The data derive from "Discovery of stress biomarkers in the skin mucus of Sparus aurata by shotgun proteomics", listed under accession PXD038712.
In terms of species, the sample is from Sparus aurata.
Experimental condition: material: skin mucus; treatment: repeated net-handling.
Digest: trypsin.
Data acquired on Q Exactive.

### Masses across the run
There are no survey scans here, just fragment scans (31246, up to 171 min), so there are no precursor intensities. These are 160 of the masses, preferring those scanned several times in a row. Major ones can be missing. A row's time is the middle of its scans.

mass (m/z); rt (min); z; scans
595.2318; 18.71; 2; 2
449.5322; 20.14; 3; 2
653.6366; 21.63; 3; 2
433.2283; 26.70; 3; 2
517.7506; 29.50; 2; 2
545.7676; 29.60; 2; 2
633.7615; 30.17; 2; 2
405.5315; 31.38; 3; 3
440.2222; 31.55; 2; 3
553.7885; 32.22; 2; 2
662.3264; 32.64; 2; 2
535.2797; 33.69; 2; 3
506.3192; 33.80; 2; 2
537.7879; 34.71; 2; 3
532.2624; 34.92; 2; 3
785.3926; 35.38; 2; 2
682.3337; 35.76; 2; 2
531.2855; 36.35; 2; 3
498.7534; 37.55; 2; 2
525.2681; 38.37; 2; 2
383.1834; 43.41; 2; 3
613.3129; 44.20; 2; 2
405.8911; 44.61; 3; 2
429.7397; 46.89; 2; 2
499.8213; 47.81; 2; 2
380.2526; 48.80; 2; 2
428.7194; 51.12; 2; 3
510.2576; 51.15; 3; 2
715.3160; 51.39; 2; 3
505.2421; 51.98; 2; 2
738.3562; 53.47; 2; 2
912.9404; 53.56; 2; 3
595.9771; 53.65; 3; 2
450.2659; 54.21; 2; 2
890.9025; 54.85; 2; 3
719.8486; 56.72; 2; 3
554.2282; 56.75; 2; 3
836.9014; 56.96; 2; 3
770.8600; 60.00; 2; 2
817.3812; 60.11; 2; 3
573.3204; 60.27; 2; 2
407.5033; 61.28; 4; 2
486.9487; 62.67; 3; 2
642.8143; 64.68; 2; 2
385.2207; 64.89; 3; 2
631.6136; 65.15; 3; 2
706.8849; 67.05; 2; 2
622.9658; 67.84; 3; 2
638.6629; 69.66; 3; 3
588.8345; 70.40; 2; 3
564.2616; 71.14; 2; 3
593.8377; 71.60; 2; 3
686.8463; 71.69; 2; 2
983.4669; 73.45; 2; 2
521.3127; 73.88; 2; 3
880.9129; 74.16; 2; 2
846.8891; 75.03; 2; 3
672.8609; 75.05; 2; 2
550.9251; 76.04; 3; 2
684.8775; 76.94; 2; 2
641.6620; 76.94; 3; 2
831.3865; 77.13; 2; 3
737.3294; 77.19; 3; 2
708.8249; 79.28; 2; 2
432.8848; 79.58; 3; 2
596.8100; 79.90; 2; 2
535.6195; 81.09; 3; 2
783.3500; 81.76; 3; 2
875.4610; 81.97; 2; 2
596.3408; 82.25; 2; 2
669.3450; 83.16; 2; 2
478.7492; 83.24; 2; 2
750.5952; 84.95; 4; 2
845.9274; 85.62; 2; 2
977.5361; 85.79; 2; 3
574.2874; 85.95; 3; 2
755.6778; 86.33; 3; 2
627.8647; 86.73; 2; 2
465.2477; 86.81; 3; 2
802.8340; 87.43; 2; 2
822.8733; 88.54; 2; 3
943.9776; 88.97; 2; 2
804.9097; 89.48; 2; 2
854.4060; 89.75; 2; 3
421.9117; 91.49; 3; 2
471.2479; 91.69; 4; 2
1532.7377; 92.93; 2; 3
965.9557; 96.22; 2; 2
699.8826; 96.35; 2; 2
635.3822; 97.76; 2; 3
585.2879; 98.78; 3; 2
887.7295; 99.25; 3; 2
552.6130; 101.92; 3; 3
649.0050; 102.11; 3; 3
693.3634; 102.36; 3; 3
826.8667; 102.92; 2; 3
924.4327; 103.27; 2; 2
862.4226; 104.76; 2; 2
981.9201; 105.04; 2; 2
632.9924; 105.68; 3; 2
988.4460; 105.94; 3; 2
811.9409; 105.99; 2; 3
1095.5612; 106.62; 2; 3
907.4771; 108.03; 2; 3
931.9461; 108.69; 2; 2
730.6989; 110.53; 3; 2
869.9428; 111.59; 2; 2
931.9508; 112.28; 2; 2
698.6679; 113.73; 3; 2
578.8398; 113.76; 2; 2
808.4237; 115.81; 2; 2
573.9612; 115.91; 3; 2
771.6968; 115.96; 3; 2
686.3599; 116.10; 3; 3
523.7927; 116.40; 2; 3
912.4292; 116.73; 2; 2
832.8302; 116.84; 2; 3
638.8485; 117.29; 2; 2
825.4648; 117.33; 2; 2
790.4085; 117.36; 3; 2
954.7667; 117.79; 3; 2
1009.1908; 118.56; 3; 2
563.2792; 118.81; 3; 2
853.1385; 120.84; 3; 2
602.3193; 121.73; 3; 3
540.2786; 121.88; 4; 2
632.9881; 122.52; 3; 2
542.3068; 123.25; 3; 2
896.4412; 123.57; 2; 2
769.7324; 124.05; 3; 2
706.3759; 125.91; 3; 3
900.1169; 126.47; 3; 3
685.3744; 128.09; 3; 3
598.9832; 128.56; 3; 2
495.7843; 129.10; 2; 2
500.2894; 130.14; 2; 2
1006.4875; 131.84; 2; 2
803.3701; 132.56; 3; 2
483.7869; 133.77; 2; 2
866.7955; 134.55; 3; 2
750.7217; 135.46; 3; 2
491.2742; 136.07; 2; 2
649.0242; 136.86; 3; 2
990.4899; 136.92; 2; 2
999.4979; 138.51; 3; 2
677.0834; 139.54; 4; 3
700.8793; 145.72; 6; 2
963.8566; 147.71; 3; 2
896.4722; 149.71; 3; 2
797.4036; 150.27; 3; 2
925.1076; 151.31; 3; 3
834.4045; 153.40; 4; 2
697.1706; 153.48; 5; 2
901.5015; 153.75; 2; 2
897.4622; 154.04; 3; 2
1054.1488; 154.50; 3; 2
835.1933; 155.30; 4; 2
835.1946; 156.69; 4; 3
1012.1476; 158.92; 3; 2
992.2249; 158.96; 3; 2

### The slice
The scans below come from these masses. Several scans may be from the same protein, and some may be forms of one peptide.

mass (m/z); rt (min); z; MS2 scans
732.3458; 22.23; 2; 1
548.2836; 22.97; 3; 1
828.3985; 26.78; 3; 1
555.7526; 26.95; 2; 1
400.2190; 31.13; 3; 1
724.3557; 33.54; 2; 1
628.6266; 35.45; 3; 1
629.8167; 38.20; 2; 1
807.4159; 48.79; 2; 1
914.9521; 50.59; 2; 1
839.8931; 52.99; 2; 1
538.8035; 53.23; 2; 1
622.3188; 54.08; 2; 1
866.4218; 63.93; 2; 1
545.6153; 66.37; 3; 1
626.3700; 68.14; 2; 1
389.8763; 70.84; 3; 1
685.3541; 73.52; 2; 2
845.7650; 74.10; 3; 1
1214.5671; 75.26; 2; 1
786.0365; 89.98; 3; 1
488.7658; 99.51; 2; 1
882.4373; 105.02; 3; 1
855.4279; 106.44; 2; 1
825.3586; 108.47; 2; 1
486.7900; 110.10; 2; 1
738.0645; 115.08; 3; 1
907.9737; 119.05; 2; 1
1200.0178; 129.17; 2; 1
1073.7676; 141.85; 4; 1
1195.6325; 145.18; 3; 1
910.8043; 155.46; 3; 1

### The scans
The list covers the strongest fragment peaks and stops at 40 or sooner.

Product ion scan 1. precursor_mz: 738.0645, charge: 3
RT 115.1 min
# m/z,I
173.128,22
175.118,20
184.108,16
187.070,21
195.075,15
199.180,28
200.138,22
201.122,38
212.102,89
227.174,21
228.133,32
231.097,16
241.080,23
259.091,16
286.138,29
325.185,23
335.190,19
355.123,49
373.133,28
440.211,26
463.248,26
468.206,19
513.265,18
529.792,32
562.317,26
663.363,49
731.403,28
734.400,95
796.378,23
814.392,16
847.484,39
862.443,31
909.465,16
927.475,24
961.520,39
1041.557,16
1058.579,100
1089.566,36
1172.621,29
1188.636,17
Peak labels: 173.13 internal-TV-CO | 184.11 internal-NP-CO | 199.18 internal-LI-CO | 200.14 internal-NI-CO | 201.12 internal-TV | 212.10 internal-NP | 227.17 internal-LI | 228.13 internal-NI | 231.10 a2 | 241.08 b2-H2O | 259.09 b2 | 325.19 internal-INP | 335.19 y3 | 355.12 b3-H2O | 373.13 b3 | 463.25 y4 | 468.21 b4-H2O | 529.79 y10^2+ | 562.32 y5 | 663.36 y6 | 734.40 y7 | 796.38 b7-H2O | 814.39 b7 | 847.48 y8 | 909.47 b8-H2O | 927.48 b8 | 961.52 y9 | 1041.56 y10-NH3 | 1058.58 y10 | 1172.62 y11
Best match: EENIQTVLINPNIATVQTSK
Assignment confidence: 0.99
Source protein: Multifunctional protein CAD (CAD, A0A671UB43)

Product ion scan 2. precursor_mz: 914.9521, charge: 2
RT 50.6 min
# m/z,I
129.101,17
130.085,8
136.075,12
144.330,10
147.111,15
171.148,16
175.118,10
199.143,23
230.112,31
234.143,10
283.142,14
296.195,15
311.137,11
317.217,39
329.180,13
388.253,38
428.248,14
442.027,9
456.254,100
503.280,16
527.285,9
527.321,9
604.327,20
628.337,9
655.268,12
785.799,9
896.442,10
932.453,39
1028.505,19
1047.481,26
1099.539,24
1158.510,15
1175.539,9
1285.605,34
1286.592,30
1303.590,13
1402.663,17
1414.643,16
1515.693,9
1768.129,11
Peak labels: 175.12 y1 | 296.20 b3-H2O | 456.25 y4 | 527.29 y5 | 628.34 y6 | 1028.51 y10 | 1099.54 y11 | 1285.61 y13 | 1414.64 y14 | 1515.69 y15
Best match: LSLTEGEANGTQTAPPSR
Assignment confidence: 0.99
Source protein: CAP-Gly domain containing linker protein 1 (CLIP1, A0A671VVG4)

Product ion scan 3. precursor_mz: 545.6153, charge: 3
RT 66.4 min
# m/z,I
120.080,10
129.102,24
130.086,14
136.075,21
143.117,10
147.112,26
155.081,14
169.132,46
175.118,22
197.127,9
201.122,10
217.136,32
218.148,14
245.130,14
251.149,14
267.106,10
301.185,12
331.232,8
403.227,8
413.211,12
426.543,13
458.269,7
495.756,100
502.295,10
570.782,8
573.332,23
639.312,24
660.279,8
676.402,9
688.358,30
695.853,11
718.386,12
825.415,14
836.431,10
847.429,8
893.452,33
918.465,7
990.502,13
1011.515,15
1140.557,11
Peak labels: 130.09 y1-NH3 | 147.11 y1 | 403.23 y3 | 495.76 b9^2+ | 918.47 y8 | 990.50 b9
Best match: KEKMSLDSAIEQQK
Assignment confidence: 0.35
Source protein: CAP-Gly domain containing linker protein 1 (CLIP1, A0A671VVG4), if the peptide is right

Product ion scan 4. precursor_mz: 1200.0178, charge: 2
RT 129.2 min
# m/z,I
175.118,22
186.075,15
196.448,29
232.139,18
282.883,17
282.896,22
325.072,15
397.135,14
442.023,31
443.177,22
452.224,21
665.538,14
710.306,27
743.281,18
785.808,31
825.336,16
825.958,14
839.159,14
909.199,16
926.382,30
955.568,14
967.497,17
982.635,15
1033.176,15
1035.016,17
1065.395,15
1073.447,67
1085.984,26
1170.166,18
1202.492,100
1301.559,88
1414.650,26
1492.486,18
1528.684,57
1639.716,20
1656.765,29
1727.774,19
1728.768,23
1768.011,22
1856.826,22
Peak labels: 175.12 y1 | 232.14 y2 | 397.14 b4-NH3 | 443.18 internal-PSEE | 452.22 y4 | 710.31 y6 | 743.28 b7 | 825.34 y7 | 926.38 y8 | 1073.45 y9 | 1202.49 y10 | 1301.56 y11 | 1414.65 y12 | 1528.68 y13 | 1639.72 y14-NH3 | 1727.77 y15 | 1728.77 y15 isotope | 1856.83 y16
Best match: DNPSEEAQNLVEFTDEEGYGR
Assignment confidence: 0.99
Source protein: Splicing factor 3a, subunit 3 (SF3A3, A0A671W3R5)

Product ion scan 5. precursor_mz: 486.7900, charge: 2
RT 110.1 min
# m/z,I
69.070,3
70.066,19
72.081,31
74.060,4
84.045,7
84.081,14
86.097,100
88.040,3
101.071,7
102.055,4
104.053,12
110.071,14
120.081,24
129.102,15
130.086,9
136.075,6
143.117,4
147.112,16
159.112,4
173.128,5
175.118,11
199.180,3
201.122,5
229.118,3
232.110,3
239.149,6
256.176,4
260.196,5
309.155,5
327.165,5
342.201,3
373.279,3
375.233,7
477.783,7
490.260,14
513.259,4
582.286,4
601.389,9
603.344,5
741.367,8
Peak labels: 72.08 imm. V | 84.05 imm. Q-NH3 | 84.08 imm. K-NH3 | 86.10 imm. L/I | 88.04 imm. D | 101.07 a1 | 129.10 y1-H2O | 130.09 y1-NH3 | 147.11 y1 | 201.12 internal-LD-CO | 229.12 internal-LD | 260.20 y2 | 342.20 internal-LDL | 373.28 y3 | 477.78 parent-H2O^2+ | 582.29 b6-H2O | 601.39 y5
Best match: QGSVLDLLK
Assignment confidence: 0.99
Source protein: Nuclear pore complex protein Nup153 (ptdss1b, A0A671U210)

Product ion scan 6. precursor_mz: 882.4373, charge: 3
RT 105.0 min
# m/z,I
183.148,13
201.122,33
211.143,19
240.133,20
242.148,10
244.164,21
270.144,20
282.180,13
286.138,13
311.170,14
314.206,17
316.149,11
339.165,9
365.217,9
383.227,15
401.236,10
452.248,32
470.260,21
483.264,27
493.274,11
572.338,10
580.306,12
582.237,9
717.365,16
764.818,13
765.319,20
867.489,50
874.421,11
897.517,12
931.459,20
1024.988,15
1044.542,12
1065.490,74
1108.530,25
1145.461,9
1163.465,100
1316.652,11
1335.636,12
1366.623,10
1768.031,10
Peak labels: 183.15 a2 | 201.12 y2-NH3 | 211.14 b2 | 240.13 internal-PAA | 282.18 b3 | 311.17 internal-PAAA | 493.27 y4 | 580.31 b7-H2O | 717.37 y6 | 931.46 y8 | 1044.54 y9 | 1316.65 y12
Best match: IPAAASSPLSTSMDGTNLDVSHFQAK
Assignment confidence: 0.90
Source protein: Nuclear pore complex protein Nup153 (ptdss1b, A0A671U210)

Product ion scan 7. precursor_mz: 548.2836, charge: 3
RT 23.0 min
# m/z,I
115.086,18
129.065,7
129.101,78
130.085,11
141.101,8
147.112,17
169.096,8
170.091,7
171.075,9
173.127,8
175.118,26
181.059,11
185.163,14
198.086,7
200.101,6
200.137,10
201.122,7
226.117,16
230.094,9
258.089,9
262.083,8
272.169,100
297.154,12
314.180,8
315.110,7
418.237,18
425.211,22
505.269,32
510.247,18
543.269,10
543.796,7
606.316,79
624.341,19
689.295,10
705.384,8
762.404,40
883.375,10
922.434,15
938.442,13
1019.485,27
Peak labels: 129.07 internal-AG | 141.10 internal-PA-CO | 169.10 internal-PA | 173.13 internal-VT-CO | 175.12 y1 | 200.10 internal-AQ | 200.14 b2 | 201.12 internal-VT | 226.12 internal-QP | 230.09 internal-PC[Carbamidomethyl]-CO | 258.09 internal-PC[Carbamidomethyl] | 297.15 internal-AQP | 315.11 internal-PC[Carbamidomethyl]G | 418.24 y4 | 425.21 internal-PAGAQ | 505.27 y5 | 510.25 y10^2+ | 606.32 y6 | 624.34 b7 | 705.38 y7 | 762.40 y8 | 922.43 y9 | 938.44 b10 | 1019.49 y10
Best match: AKPAGAQPC[Carbamidomethyl]GVTSATAR
Assignment confidence: 0.99
Source protein: Nuclear pore complex protein Nup153 (ptdss1b, A0A671U210)

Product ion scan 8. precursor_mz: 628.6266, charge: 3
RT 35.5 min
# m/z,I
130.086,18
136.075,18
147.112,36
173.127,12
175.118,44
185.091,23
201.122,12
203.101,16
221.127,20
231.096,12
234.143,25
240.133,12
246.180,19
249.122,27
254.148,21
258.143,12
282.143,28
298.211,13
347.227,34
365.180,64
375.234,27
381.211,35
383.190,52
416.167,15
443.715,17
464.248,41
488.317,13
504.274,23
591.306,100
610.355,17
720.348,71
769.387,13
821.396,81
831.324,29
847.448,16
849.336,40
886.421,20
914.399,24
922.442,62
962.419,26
Peak labels: 173.13 internal-SL-CO | 175.12 y1 | 185.09 b3-H2O^2+ | 201.12 internal-SL | 203.10 internal-TT | 231.10 internal-TE | 240.13 b2-H2O | 249.12 b4-H2O^2+ | 258.14 b2 | 375.23 y3 | 416.17 b7-H2O^2+ | 504.27 y4 | 591.31 y5 | 720.35 y6 | 821.40 y7 | 831.32 b7-H2O | 849.34 b7 | 922.44 y8 | 962.42 b8
Best match: KEEQC[Carbamidomethyl]SSLTTESESLR
Assignment confidence: 0.99
Source protein: CAP-Gly domain containing linker protein 1 (CLIP1, A0A671VVG4)

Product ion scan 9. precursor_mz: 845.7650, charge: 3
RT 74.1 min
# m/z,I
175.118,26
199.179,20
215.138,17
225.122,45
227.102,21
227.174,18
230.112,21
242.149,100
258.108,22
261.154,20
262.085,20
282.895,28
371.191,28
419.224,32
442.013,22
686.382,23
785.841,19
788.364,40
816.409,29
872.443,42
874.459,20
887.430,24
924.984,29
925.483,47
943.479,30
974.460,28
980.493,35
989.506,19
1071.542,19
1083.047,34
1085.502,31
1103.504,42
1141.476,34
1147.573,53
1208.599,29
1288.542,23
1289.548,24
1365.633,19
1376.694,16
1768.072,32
Peak labels: 225.12 b2-NH3 | 230.11 internal-TQ | 242.15 b2 | 258.11 internal-QE | 261.15 y2 | 371.19 b3 | 419.22 y4 | 686.38 y7 | 816.41 y16-NH3^2+ | 872.44 y9 | 874.46 y17^2+ | 924.98 y18^2+ | 925.48 y10-H2O | 943.48 y10 | 980.49 y19-NH3^2+ | 1071.54 y11 | 1083.05 y21^2+ | 1147.57 y22^2+ | 1208.60 y12
Best match: LQESTQTVQALQHQAGEGPLSANK
Assignment confidence: 0.99
Source protein: Serine/threonine-protein kinase MRCK alpha (CDC42BPA, A0A671WHU1)

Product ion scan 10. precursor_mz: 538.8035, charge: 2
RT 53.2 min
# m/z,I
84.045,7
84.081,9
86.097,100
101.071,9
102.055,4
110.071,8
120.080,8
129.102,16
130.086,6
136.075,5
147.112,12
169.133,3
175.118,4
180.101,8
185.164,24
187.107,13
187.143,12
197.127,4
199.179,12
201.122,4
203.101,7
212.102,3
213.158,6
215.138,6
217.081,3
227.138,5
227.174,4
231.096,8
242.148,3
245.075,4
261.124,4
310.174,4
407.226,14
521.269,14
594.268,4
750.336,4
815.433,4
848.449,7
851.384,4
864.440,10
Peak labels: 84.05 imm. E-H2O | 84.08 imm. K-NH3 | 86.10 imm. L/I | 101.07 imm. Q | 102.06 imm. E | 129.10 y1-H2O | 130.09 y1-NH3 | 136.08 imm. Y | 147.11 y1 | 185.16 a2 | 187.11 internal-VS | 213.16 b2 | 217.08 internal-SE | 242.15 internal-LQ | 261.12 internal-PY | 310.17 y2 | 407.23 y3 | 864.44 y7
Best match: LVSELQPYK
Assignment confidence: 0.65
Source protein: CAP-Gly domain containing linker protein 1 (CLIP1, A0A671VVG4), if the peptide is right

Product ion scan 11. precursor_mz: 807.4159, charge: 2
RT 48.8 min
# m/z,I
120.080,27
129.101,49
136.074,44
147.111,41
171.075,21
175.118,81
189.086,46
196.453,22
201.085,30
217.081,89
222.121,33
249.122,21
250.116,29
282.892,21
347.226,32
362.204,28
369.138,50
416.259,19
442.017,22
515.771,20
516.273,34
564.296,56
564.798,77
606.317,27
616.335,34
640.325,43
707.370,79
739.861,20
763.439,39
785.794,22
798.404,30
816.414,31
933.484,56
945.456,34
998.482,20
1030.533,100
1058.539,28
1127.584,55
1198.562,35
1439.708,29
Peak labels: 175.12 y1 | 201.09 b2 | 416.26 y3 | 616.34 y5 | 707.37 y12^2+ | 798.40 b7 | 816.41 y7 | 945.46 y8 | 998.48 b9 | 1058.54 y9 | 1198.56 b11 | 1439.71 b13
Best match: AEAQRIEAEAELQR
Assignment confidence: 0.99
Source protein: Major vault protein (MVP, A0A671WGR6)

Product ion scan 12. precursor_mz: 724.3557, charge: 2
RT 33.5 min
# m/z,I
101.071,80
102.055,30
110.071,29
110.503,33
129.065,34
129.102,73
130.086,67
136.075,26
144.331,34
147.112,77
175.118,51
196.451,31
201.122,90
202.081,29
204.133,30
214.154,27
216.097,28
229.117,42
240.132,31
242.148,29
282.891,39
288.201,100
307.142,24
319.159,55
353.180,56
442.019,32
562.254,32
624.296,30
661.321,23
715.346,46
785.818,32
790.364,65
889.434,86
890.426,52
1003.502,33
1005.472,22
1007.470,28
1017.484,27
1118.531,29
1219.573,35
Peak labels: 101.07 imm. Q | 102.06 a1 | 175.12 y1 | 201.12 a2 | 229.12 b2 | 562.25 y5 | 661.32 y6 | 715.35 parent-H2O^2+ | 790.36 y7 | 889.43 y8 | 1017.48 y9 | 1118.53 y10 | 1219.57 y11
Best match: EVTTQVEVDSQGR
Assignment confidence: 0.99
Source protein: Ribosome quality control complex subunit NEMF (NEMF, A0A671V5B2)

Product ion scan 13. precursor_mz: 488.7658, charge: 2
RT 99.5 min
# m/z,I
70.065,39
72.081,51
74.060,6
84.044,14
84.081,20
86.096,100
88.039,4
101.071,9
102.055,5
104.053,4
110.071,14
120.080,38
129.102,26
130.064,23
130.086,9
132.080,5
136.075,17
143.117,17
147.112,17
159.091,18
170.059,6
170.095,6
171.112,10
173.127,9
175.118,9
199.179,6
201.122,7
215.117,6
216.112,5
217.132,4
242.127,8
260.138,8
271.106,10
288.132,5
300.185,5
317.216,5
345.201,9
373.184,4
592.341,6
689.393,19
Peak labels: 70.07 imm. P | 74.06 imm. T | 84.04 imm. Q-NH3 | 84.08 imm. K-NH3 | 86.10 imm. L/I | 101.07 imm. Q | 120.08 imm. F | 129.10 y1-H2O | 130.09 y1-NH3 | 143.12 internal-GL-CO | 147.11 y1 | 159.09 imm. W | 171.11 internal-GL | 260.14 a2 | 288.13 b2 | 317.22 y3 | 345.20 y6^2+ | 373.18 internal-PFQ | 592.34 y5 | 689.39 y6
Best match: WTPFQGLK
Assignment confidence: 0.99
Source protein: Multifunctional protein CAD (CAD, A0A671UB43)

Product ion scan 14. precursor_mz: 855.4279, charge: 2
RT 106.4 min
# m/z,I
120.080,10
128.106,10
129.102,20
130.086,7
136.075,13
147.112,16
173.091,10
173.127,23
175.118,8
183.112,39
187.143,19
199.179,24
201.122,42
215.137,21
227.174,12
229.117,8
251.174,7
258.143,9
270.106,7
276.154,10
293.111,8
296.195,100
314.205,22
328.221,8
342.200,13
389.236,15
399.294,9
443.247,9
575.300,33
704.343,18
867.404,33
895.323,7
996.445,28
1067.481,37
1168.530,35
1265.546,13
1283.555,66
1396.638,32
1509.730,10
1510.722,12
Peak labels: 129.10 y1-H2O | 130.09 y1-NH3 | 136.08 imm. Y | 147.11 y1 | 173.09 internal-TA | 173.13 a2 | 183.11 b2-H2O | 187.14 internal-TL-CO | 199.18 internal-LL-CO | 201.12 b2 | 215.14 internal-TL | 227.17 internal-LL | 229.12 internal-LD | 258.14 y2-H2O | 276.15 y2 | 293.11 internal-EY | 296.20 b3-H2O | 314.21 b3 | 328.22 internal-TLL | 342.20 internal-LLD | 389.24 y3 | 443.25 internal-TLLD | 575.30 y5 | 704.34 y6 | 867.40 y7 | 996.45 y8 | 1067.48 y9 | 1168.53 y10 | 1265.55 y11-H2O | 1283.56 y11 | 1396.64 y12 | 1509.73 y13 | 1510.72 y13 isotope
Best match: VTLLDTAEYEGEIEK
Assignment confidence: 0.99
Source protein: Erythrocyte membrane protein band 4.1 like 1 (EPB41L1, A0A671Z3M3)

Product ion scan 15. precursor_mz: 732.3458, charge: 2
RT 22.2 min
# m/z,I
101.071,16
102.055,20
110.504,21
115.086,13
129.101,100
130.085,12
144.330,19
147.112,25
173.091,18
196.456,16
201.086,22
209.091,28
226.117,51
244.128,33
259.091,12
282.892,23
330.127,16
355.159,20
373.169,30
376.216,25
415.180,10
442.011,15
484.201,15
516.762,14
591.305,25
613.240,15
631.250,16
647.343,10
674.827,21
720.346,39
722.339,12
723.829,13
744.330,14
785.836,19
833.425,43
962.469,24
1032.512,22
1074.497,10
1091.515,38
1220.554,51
Peak labels: 101.07 imm. Q | 102.06 imm. E | 129.10 y1-H2O | 130.09 y1-NH3 | 147.11 y1 | 226.12 b2-H2O | 244.13 b2 | 259.09 internal-EE | 355.16 b3-H2O | 373.17 b3 | 376.22 y3 | 484.20 b4-H2O | 591.31 y5 | 613.24 b5-H2O | 631.25 b5 | 674.83 y11^2+ | 720.35 y6 | 723.83 parent-NH3^2+ | 744.33 b6 | 833.43 y7 | 962.47 y8 | 1074.50 y9-NH3 | 1091.52 y9 | 1220.55 y10
Best match: DKEEEIESQTQK
Assignment confidence: 0.99
Source protein: Serine/threonine-protein kinase MRCK alpha (CDC42BPA, A0A671WHU1)

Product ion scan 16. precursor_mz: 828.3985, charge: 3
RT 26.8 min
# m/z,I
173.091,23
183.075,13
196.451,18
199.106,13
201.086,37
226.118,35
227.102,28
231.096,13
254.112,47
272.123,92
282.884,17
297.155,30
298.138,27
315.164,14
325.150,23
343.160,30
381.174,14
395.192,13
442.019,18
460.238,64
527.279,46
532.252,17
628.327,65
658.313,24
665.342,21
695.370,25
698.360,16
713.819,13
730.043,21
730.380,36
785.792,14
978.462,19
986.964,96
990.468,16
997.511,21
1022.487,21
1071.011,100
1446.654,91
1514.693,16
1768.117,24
Peak labels: 173.09 a2 | 183.08 b2-H2O | 199.11 internal-PT | 201.09 b2 | 227.10 internal-PE | 231.10 internal-TE | 254.11 b3-H2O | 272.12 b3 | 298.14 internal-APE | 315.16 a4 | 325.15 b4-H2O | 343.16 b4 | 395.19 internal-PAPE | 460.24 y4 | 527.28 internal-PEATK | 628.33 y6 | 978.46 y19-NH3^2+ | 986.96 y19^2+ | 990.47 y10 | 1022.49 y20^2+ | 1071.01 y21^2+ | 1446.65 y14
Best match: EAAAPAPEATKPTEESSSTPAPSEK
Assignment confidence: 0.90
Source protein: MARCKS-like 1b (marcksl1b, A0A671V4C2)

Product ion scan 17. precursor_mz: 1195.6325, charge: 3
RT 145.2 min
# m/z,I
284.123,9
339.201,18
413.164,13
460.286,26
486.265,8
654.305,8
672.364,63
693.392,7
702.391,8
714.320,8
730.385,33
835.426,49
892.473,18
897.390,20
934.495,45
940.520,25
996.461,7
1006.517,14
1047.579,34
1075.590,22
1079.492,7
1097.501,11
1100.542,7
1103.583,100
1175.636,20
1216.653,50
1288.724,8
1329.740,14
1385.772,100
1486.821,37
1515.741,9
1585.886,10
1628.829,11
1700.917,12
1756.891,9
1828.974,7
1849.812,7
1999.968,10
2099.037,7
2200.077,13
Peak labels: 284.12 internal-PGE | 339.20 internal-PLQ | 413.16 internal-PGEE | 460.29 y4 | 486.27 b4 | 654.31 internal-PGEEIQ | 672.36 y6 | 693.39 y12^2+ | 702.39 a6 | 730.39 b6 | 835.43 y7 | 934.50 y8 | 940.52 b8 | 1047.58 y9 | 1075.59 a9 | 1100.54 b19^2+ | 1103.58 b9 | 1175.64 y10 | 1288.72 y11 | 1385.77 y12 | 1486.82 y13 | 1515.74 b13 | 1585.89 y14 | 1628.83 b14 | 1700.92 y15 | 1756.89 b15 | 1828.97 y16 | 1999.97 b17 | 2099.04 b18 | 2200.08 b19
Best match: LTRDPFPLYPGEEIQQDVTPLQIVYPDTALR
Assignment confidence: 0.90
Source protein: Major vault protein (MVP, A0A671WGR6)

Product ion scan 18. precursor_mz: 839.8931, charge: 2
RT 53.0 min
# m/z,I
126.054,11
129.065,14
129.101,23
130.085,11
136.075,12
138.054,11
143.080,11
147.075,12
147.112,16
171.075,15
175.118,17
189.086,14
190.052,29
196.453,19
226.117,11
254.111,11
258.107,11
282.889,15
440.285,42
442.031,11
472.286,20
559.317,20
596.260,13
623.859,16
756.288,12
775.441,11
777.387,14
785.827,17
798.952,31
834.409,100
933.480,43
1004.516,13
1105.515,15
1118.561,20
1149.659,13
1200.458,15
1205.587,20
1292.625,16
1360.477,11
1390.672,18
Peak labels: 175.12 y1 | 472.29 y4 | 559.32 y5 | 777.39 y7 | 834.41 y8 | 933.48 y9 | 1004.52 y10 | 1118.56 y11 | 1205.59 y12 | 1292.63 y13
Best match: SGAGNSSNAVGSMSPLSR
Assignment confidence: 0.99
Source protein: non-specific serine/threonine protein kinase (SMG1, A0A671VH88)

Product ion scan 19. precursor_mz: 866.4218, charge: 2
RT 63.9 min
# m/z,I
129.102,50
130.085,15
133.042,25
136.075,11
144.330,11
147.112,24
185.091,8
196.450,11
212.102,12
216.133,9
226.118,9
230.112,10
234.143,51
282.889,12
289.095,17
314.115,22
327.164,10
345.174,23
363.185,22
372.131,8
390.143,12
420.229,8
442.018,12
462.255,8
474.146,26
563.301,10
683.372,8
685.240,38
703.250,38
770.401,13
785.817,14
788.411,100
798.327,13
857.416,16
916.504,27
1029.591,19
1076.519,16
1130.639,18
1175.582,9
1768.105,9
Peak labels: 129.10 y1-H2O | 130.09 y1-NH3 | 133.04 imm. C(cam) | 147.11 y1 | 212.10 internal-QT-H2O | 216.13 y2-H2O | 226.12 internal-PGA | 230.11 internal-QT | 234.14 y2 | 289.10 internal-C[Carbamidomethyl]Q | 314.12 b3 | 327.16 internal-PGAT | 345.17 y3-H2O | 363.19 y3 | 372.13 internal-C[Carbamidomethyl]QT-H2O | 390.14 internal-C[Carbamidomethyl]QT | 462.26 y4 | 474.15 b4 | 563.30 y5 | 685.24 b6-H2O | 703.25 b6 | 770.40 y8-H2O | 788.41 y8 | 798.33 b7-H2O | 857.42 parent-H2O^2+ | 916.50 y9 | 1029.59 y10 | 1130.64 y11
Best match: C[Pyro-carbamidomethyl]VAC[Carbamidomethyl]QTLKPGATVESK
Assignment confidence: 0.70
Source protein: Nuclear pore complex protein Nup153 (ptdss1b, A0A671U210), if the peptide is right

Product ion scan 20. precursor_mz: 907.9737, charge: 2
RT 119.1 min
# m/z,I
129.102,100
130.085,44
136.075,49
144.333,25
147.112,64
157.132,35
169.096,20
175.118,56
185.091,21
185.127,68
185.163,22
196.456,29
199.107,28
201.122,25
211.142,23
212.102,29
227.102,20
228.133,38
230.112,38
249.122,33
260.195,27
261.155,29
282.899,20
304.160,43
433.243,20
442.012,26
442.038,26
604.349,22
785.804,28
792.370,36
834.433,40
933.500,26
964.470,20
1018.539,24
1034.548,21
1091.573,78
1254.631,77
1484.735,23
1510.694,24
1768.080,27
Peak labels: 129.10 y1-H2O | 130.09 y1-NH3 | 136.08 imm. Y | 147.11 y1 | 157.13 a2 | 185.13 b2 | 201.12 internal-TV | 212.10 internal-TQ-H2O | 230.11 internal-TQ | 249.12 internal-FT | 260.20 y2 | 433.24 b4 | 604.35 y5 | 834.43 y7 | 933.50 y8 | 964.47 b9-NH3 | 1034.55 y9 | 1091.57 y10 | 1254.63 y11
Best match: ALFTQYGTVTEC[Carbamidomethyl]AIIK
Assignment confidence: 0.99
Source protein: RNA binding motif protein 4.3 (LOC115589474, A0A671XU97)

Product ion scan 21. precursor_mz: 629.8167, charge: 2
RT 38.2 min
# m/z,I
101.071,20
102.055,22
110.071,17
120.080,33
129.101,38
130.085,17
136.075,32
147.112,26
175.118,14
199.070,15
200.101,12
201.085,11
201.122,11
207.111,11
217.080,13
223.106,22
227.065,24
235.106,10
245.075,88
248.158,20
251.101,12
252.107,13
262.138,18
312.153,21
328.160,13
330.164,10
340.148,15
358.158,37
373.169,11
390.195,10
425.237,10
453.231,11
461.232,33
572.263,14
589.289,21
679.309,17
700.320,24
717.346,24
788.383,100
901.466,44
Peak labels: 101.07 imm. Q | 102.06 a1 | 129.10 y1-H2O | 130.09 y1-NH3 | 147.11 y1 | 200.10 internal-AQ | 217.08 a2 | 227.07 b2-H2O | 245.08 b2 | 262.14 y2 | 328.16 internal-AQQ | 330.16 a3 | 340.15 b3-H2O | 358.16 b3 | 373.17 y3-NH3 | 390.20 y3 | 453.23 b4-H2O | 461.23 y4 | 572.26 y5-NH3 | 589.29 y5 | 700.32 y6-NH3 | 717.35 y6 | 788.38 y7 | 901.47 y8
Best match: EDILAQQAQDK
Assignment confidence: 0.99
Source protein: CAP-Gly domain containing linker protein 1 (CLIP1, A0A671VVG4)

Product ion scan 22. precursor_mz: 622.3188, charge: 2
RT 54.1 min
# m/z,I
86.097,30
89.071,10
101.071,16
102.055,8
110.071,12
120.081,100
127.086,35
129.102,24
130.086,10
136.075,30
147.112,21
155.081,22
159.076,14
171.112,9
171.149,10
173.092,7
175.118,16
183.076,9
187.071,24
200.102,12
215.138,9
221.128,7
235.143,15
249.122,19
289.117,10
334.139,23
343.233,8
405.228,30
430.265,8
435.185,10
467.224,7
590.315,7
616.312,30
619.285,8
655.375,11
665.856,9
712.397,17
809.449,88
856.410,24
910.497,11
Peak labels: 101.07 imm. Q | 120.08 imm. F | 127.09 internal-PG-CO | 129.10 y1-H2O | 130.09 y1-NH3 | 147.11 y1 | 155.08 internal-PG | 159.08 a2 | 187.07 b2 | 221.13 internal-FT-CO | 249.12 internal-FT | 334.14 b3 | 343.23 y3 | 405.23 y8^2+ | 430.27 y4 | 435.19 b4 | 467.22 internal-PGPQS | 655.38 y6 | 712.40 y7 | 809.45 y8 | 910.50 y9
Best match: DAFTPGPQSPVK
Assignment confidence: 0.99
Source protein: non-specific serine/threonine protein kinase (pak2b, A0A671UU72)

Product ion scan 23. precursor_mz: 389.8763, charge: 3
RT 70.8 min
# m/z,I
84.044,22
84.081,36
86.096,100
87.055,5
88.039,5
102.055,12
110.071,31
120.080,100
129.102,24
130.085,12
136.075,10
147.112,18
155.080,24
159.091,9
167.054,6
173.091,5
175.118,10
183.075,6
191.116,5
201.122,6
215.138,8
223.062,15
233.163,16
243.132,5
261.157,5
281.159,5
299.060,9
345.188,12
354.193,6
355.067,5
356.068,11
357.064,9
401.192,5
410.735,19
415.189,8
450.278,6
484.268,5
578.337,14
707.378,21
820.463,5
Peak labels: 84.04 imm. E-H2O | 84.08 imm. K-NH3 | 86.10 imm. L/I | 102.06 a1 | 120.08 imm. F | 129.10 y1-H2O | 130.09 y1-NH3 | 147.11 y1 | 173.09 a2 | 183.08 b2-H2O | 215.14 internal-LE-CO | 233.16 internal-FL-CO | 243.13 internal-LE | 261.16 internal-FL | 281.16 y4-NH3^2+ | 345.19 y5-H2O^2+ | 354.19 y5^2+ | 410.74 y6^2+ | 450.28 y3 | 484.27 y7^2+ | 578.34 y4 | 707.38 y5 | 820.46 y6
Best match: EAFLEQFRK
Assignment confidence: 0.99
Source protein: Tubulin gamma chain (TUBG1, A0A671Y521)

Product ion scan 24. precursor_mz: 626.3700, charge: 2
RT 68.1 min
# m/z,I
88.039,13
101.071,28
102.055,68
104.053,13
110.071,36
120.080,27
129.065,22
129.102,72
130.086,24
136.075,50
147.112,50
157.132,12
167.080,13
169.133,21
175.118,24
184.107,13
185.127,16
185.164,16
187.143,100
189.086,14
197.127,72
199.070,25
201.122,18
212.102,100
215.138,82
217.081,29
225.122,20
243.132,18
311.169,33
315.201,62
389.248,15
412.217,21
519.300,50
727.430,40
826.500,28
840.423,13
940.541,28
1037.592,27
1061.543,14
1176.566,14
Peak labels: 129.10 y1-H2O | 130.09 y1-NH3 | 147.11 y1 | 184.11 internal-PN-CO | 187.14 a2 | 197.13 b2-H2O | 201.12 y2-NH3 | 212.10 internal-PN | 215.14 b2 | 311.17 internal-PNV | 315.20 y3 | 412.22 internal-PNVT | 519.30 y10^2+ | 727.43 y7 | 826.50 y8 | 940.54 y9 | 1037.59 y10
Best match: TIPNVTPLTPAK
Assignment confidence: 0.99
Source protein: Nuclear pore complex protein Nup153 (ptdss1b, A0A671U210)

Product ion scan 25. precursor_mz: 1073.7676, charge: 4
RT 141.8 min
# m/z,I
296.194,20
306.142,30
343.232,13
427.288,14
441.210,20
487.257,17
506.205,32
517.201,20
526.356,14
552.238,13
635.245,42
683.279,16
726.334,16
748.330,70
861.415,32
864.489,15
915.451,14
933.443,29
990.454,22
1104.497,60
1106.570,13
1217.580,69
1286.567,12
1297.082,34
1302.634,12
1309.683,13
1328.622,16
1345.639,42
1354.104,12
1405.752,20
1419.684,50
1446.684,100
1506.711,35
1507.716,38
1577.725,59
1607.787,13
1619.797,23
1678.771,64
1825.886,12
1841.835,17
Peak labels: 726.33 y7 | 864.49 b8 | 1297.08 y25^2+ | 1309.68 b12 | 1354.10 y26^2+ | 1405.75 b13-NH3
Best match: VIHSILNSPYANLYNPENIYLSEHGGGAGNNWASGYSQGK
Assignment confidence: 0.60
Source protein: Tubulin gamma chain (TUBG1, A0A671Y521), if the peptide is right

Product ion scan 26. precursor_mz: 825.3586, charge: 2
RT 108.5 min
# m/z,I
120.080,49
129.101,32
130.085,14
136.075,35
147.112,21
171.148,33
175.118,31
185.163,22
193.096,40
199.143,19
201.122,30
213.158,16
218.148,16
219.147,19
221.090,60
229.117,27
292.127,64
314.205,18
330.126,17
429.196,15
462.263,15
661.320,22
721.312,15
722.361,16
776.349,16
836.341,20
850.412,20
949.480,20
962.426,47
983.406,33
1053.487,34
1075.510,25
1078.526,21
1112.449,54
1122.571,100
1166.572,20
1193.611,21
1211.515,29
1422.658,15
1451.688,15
Peak labels: 120.08 imm. F | 129.10 y1-H2O | 130.09 y1-NH3 | 136.08 imm. Y | 147.11 y1 | 193.10 a2 | 201.12 y2-NH3 | 218.15 y2 | 221.09 b2 | 229.12 internal-VE | 292.13 b3 | 721.31 y6 | 836.34 y7 | 983.41 y8 | 1112.45 y9 | 1211.52 y10
Best match: GYAFVEFDC[Carbamidomethyl]DEVAK
Assignment confidence: 0.99
Source protein: Nucleolar protein interacting with the FHA domain of MKI67 (NIFK, A0A671WX31)
Probable second peptide in the scan: VVEEAPSTFLDSVTR/2 at m/z 825.42, with 175.12 y1 | 199.14 b2 | 462.26 y4 | 1122.57 y10 | 1193.61 y11 | 1451.69 y13

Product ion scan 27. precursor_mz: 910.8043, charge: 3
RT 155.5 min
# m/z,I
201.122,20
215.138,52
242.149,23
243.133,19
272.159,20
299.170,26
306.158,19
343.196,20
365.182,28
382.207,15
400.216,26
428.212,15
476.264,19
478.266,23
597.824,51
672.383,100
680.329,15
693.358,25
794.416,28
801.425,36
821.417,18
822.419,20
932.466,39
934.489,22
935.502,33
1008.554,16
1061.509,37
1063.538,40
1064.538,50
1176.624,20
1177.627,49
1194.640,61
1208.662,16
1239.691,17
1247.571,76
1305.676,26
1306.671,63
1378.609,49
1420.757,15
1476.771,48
Peak labels: 215.14 b2 | 242.15 internal-AVA | 272.16 b3 | 306.16 y2 | 476.26 y4 | 672.38 y6 | 801.43 y7 | 932.47 y8 | 1061.51 y9 | 1239.69 b13 | 1247.57 y11 | 1378.61 y12
Best match: TLGVDLVAVATQAIMGEEMEPVGLMR
Assignment confidence: 0.90
Source protein: Multifunctional protein CAD (CAD, A0A671UB43)
Probable second peptide in the scan: TLQGLEIELQSQLSMK/2 at m/z 909.49, with 343.20 b3 | 365.18 y3 | 400.22 b4 | 478.27 y4 | 693.36 y6 | 821.42 y7 | 1063.54 y9 | 1176.62 y10

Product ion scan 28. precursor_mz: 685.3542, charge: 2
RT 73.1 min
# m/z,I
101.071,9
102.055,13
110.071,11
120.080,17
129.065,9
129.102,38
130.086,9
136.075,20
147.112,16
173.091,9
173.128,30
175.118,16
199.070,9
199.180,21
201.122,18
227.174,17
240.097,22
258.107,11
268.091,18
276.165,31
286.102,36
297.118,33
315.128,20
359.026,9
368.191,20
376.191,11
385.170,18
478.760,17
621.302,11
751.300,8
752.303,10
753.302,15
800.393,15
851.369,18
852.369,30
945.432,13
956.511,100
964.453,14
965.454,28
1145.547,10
Peak labels: 101.07 imm. Q | 102.06 a1 | 175.12 y1 | 240.10 b2-H2O | 258.11 b2 | 276.17 y2 | 297.12 b3-H2O | 315.13 b3 | 478.76 y9^2+ | 956.51 y9
Best match: EQGVPGLQGIDTR
Assignment confidence: 0.90
Source protein: Multifunctional protein CAD (CAD, A0A671UB43)

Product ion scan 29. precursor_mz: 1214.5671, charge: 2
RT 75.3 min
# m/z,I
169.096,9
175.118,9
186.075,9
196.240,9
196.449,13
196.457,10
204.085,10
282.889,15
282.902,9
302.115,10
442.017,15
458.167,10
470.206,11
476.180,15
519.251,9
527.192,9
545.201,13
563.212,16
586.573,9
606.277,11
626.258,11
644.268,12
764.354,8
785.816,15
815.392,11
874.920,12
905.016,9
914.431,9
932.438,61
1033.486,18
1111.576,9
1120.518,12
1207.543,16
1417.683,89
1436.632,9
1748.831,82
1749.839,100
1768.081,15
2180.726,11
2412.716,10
Peak labels: 169.10 internal-PA | 302.12 b3-H2O | 476.18 b5-H2O | 519.25 y7 | 563.21 b6-H2O | 606.28 y8 | 764.35 y10 | 874.92 y20^2+ | 914.43 y12-H2O | 932.44 y12 | 1033.49 y13 | 1120.52 y14 | 1207.54 y15 | 1417.68 y17 | 1748.83 y20 | 1749.84 y20 isotope
Best match: STMSSSVPAYPLSSTPAASSGGSGGGK
Assignment confidence: 0.90
Source protein: Nuclear pore complex protein Nup153 (ptdss1b, A0A671U210)

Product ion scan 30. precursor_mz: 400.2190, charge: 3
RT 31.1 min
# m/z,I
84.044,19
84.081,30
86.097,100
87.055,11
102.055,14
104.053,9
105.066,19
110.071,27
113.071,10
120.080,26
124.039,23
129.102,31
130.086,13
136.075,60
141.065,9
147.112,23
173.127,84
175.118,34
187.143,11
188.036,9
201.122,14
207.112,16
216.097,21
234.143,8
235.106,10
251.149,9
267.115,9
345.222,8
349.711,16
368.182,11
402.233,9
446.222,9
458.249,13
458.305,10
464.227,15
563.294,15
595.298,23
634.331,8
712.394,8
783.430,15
Peak labels: 84.04 imm. E-H2O | 84.08 imm. K-NH3 | 86.10 imm. L/I | 102.06 imm. E | 110.07 imm. H | 129.10 y1-H2O | 130.09 y1-NH3 | 147.11 y1 | 173.13 a2 | 201.12 b2 | 712.39 y6 | 783.43 y7
Best match: SLSQASELHVK
Assignment confidence: 0.90
Source protein: CAP-Gly domain containing linker protein 1 (CLIP1, A0A671VVG4)

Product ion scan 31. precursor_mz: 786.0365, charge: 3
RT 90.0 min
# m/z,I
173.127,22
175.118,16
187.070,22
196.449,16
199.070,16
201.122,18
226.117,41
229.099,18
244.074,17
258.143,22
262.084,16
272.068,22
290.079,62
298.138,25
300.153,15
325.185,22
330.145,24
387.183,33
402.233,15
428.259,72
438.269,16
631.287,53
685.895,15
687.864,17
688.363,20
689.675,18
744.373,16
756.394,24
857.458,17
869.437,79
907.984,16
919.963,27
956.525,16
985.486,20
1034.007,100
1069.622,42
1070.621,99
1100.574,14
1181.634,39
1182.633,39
Peak labels: 175.12 y1 | 262.08 a2 | 272.07 b2-H2O | 290.08 b2 | 330.15 internal-PMT | 428.26 y4 | 687.86 y12^2+ | 688.36 y12^2+ isotope | 689.68 y18^3+ | 756.39 y13^2+ | 869.44 y15^2+ | 919.96 y16^2+ | 985.49 y17^2+ | 1034.01 y18^2+
Best match: EC[Carbamidomethyl]PMTPEHPRPTPPWDGPVR
Assignment confidence: 0.90
Source protein: Multifunctional protein CAD (CAD, A0A671UB43)
Probable second peptide in the scan: EC[Carbamidomethyl]VPQVLLPEEEK/2 at m/z 785.39, with 631.29 y5 | 744.37 y6 | 857.46 y7 | 956.53 y8 | 1181.63 y10

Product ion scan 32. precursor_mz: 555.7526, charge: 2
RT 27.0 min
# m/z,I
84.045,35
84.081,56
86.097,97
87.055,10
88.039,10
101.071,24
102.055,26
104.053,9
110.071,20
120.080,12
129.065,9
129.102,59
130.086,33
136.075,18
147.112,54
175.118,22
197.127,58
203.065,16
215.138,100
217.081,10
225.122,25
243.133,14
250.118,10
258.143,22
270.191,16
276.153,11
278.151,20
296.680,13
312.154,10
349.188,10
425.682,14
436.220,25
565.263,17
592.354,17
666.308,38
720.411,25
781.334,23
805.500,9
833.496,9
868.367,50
Peak labels: 84.05 imm. E-H2O | 84.08 imm. K-NH3 | 86.10 imm. L/I | 88.04 imm. D | 102.06 a1 | 104.05 imm. M | 129.10 y1-H2O | 130.09 y1-NH3 | 147.11 y1 | 203.07 internal-SD | 215.14 a2 | 217.08 internal-DT | 225.12 b2-H2O | 243.13 b2 | 278.15 y2 | 312.15 b3-H2O | 349.19 y3 | 425.68 y8-H2O^2+ | 436.22 y4 | 565.26 y5 | 666.31 y6 | 781.33 y7 | 868.37 y8
Best match: ELSDTESAMK
Assignment confidence: 0.99
Source protein: Multifunctional protein CAD (CAD, A0A671UB43)

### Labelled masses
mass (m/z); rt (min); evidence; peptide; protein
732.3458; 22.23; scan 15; DKEEEIESQTQK; CDC42BPA
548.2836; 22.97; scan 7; AKPAGAQPC[Carbamidomethyl]GVTSATAR; ptdss1b
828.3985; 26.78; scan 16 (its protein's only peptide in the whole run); EAAAPAPEATKPTEESSSTPAPSEK; marcksl1b (rests on one peptide)
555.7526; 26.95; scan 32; ELSDTESAMK; CAD
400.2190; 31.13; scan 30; SLSQASELHVK; CLIP1
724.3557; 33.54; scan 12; EVTTQVEVDSQGR; NEMF
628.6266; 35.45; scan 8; KEEQC[Carbamidomethyl]SSLTTESESLR; CLIP1
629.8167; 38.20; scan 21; EDILAQQAQDK; CLIP1
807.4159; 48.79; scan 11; AEAQRIEAEAELQR; MVP
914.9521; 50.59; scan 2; LSLTEGEANGTQTAPPSR; CLIP1
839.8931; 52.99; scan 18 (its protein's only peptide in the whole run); SGAGNSSNAVGSMSPLSR; SMG1 (rests on one peptide)
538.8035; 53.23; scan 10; LVSELQPYK (uncertain); CLIP1, if the peptide is right
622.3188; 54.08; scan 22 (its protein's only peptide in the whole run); DAFTPGPQSPVK; pak2b (rests on one peptide)
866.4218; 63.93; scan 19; C[Pyro-carbamidomethyl]VAC[Carbamidomethyl]QTLKPGATVESK (uncertain); ptdss1b, if the peptide is right
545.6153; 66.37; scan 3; KEKMSLDSAIEQQK (only a guess); CLIP1, if the peptide is right
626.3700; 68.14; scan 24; TIPNVTPLTPAK; ptdss1b
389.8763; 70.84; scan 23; EAFLEQFRK; TUBG1
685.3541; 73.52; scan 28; EQGVPGLQGIDTR; CAD
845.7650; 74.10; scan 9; LQESTQTVQALQHQAGEGPLSANK; CDC42BPA
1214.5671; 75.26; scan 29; STMSSSVPAYPLSSTPAASSGGSGGGK; ptdss1b
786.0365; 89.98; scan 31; EC[Carbamidomethyl]PMTPEHPRPTPPWDGPVR; CAD
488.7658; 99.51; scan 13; WTPFQGLK; CAD
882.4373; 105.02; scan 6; IPAAASSPLSTSMDGTNLDVSHFQAK; ptdss1b
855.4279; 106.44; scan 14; VTLLDTAEYEGEIEK; EPB41L1
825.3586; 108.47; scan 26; GYAFVEFDC[Carbamidomethyl]DEVAK; NIFK
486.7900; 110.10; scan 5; QGSVLDLLK; ptdss1b
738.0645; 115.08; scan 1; EENIQTVLINPNIATVQTSK; CAD
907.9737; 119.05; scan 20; ALFTQYGTVTEC[Carbamidomethyl]AIIK; RNA binding motif protein 4.3 (A0A671XU97)
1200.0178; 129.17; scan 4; DNPSEEAQNLVEFTDEEGYGR; SF3A3
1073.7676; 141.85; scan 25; VIHSILNSPYANLYNPENIYLSEHGGGAGNNWASGYSQGK (uncertain); TUBG1, if the peptide is right
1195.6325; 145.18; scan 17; LTRDPFPLYPGEEIQQDVTPLQIVYPDTALR; MVP
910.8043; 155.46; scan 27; TLGVDLVAVATQAIMGEEMEPVGLMR; CAD

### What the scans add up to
- Scans 1, 13, 27, 28, 31 and 32: 6 peptides of Multifunctional protein CAD (CAD, A0A671UB43). These scans cover residues 113-125, 424-443, 1069-1078, 1231-1256, 1774-1781 and 1828-1847 of its 2224 residues.
- Scans 2, 8, 21 and 30: 4 peptides of CAP-Gly domain containing linker protein 1 (CLIP1, A0A671VVG4). These scans cover residues 123-140, 729-739, 851-866 and 999-1009 of its 2240 residues. Scans 3 and 10 may belong here too.
- Scans 5, 6, 7, 24 and 29: 5 peptides of Nuclear pore complex protein Nup153 (ptdss1b, A0A671U210). These scans cover residues 307-323, 342-367, 435-461, 516-527 and 618-626 of its 1557 residues. Scan 19 may belong here too.
- Scans 9 and 15: 2 peptides of Serine/threonine-protein kinase MRCK alpha (CDC42BPA, A0A671WHU1). These scans cover residues 466-489 and 606-617 of its 1779 residues.
- Scans 11 and 17: 2 peptides of Major vault protein (MVP, A0A671WGR6). These scans cover residues 105-135 and 769-782 of its 882 residues.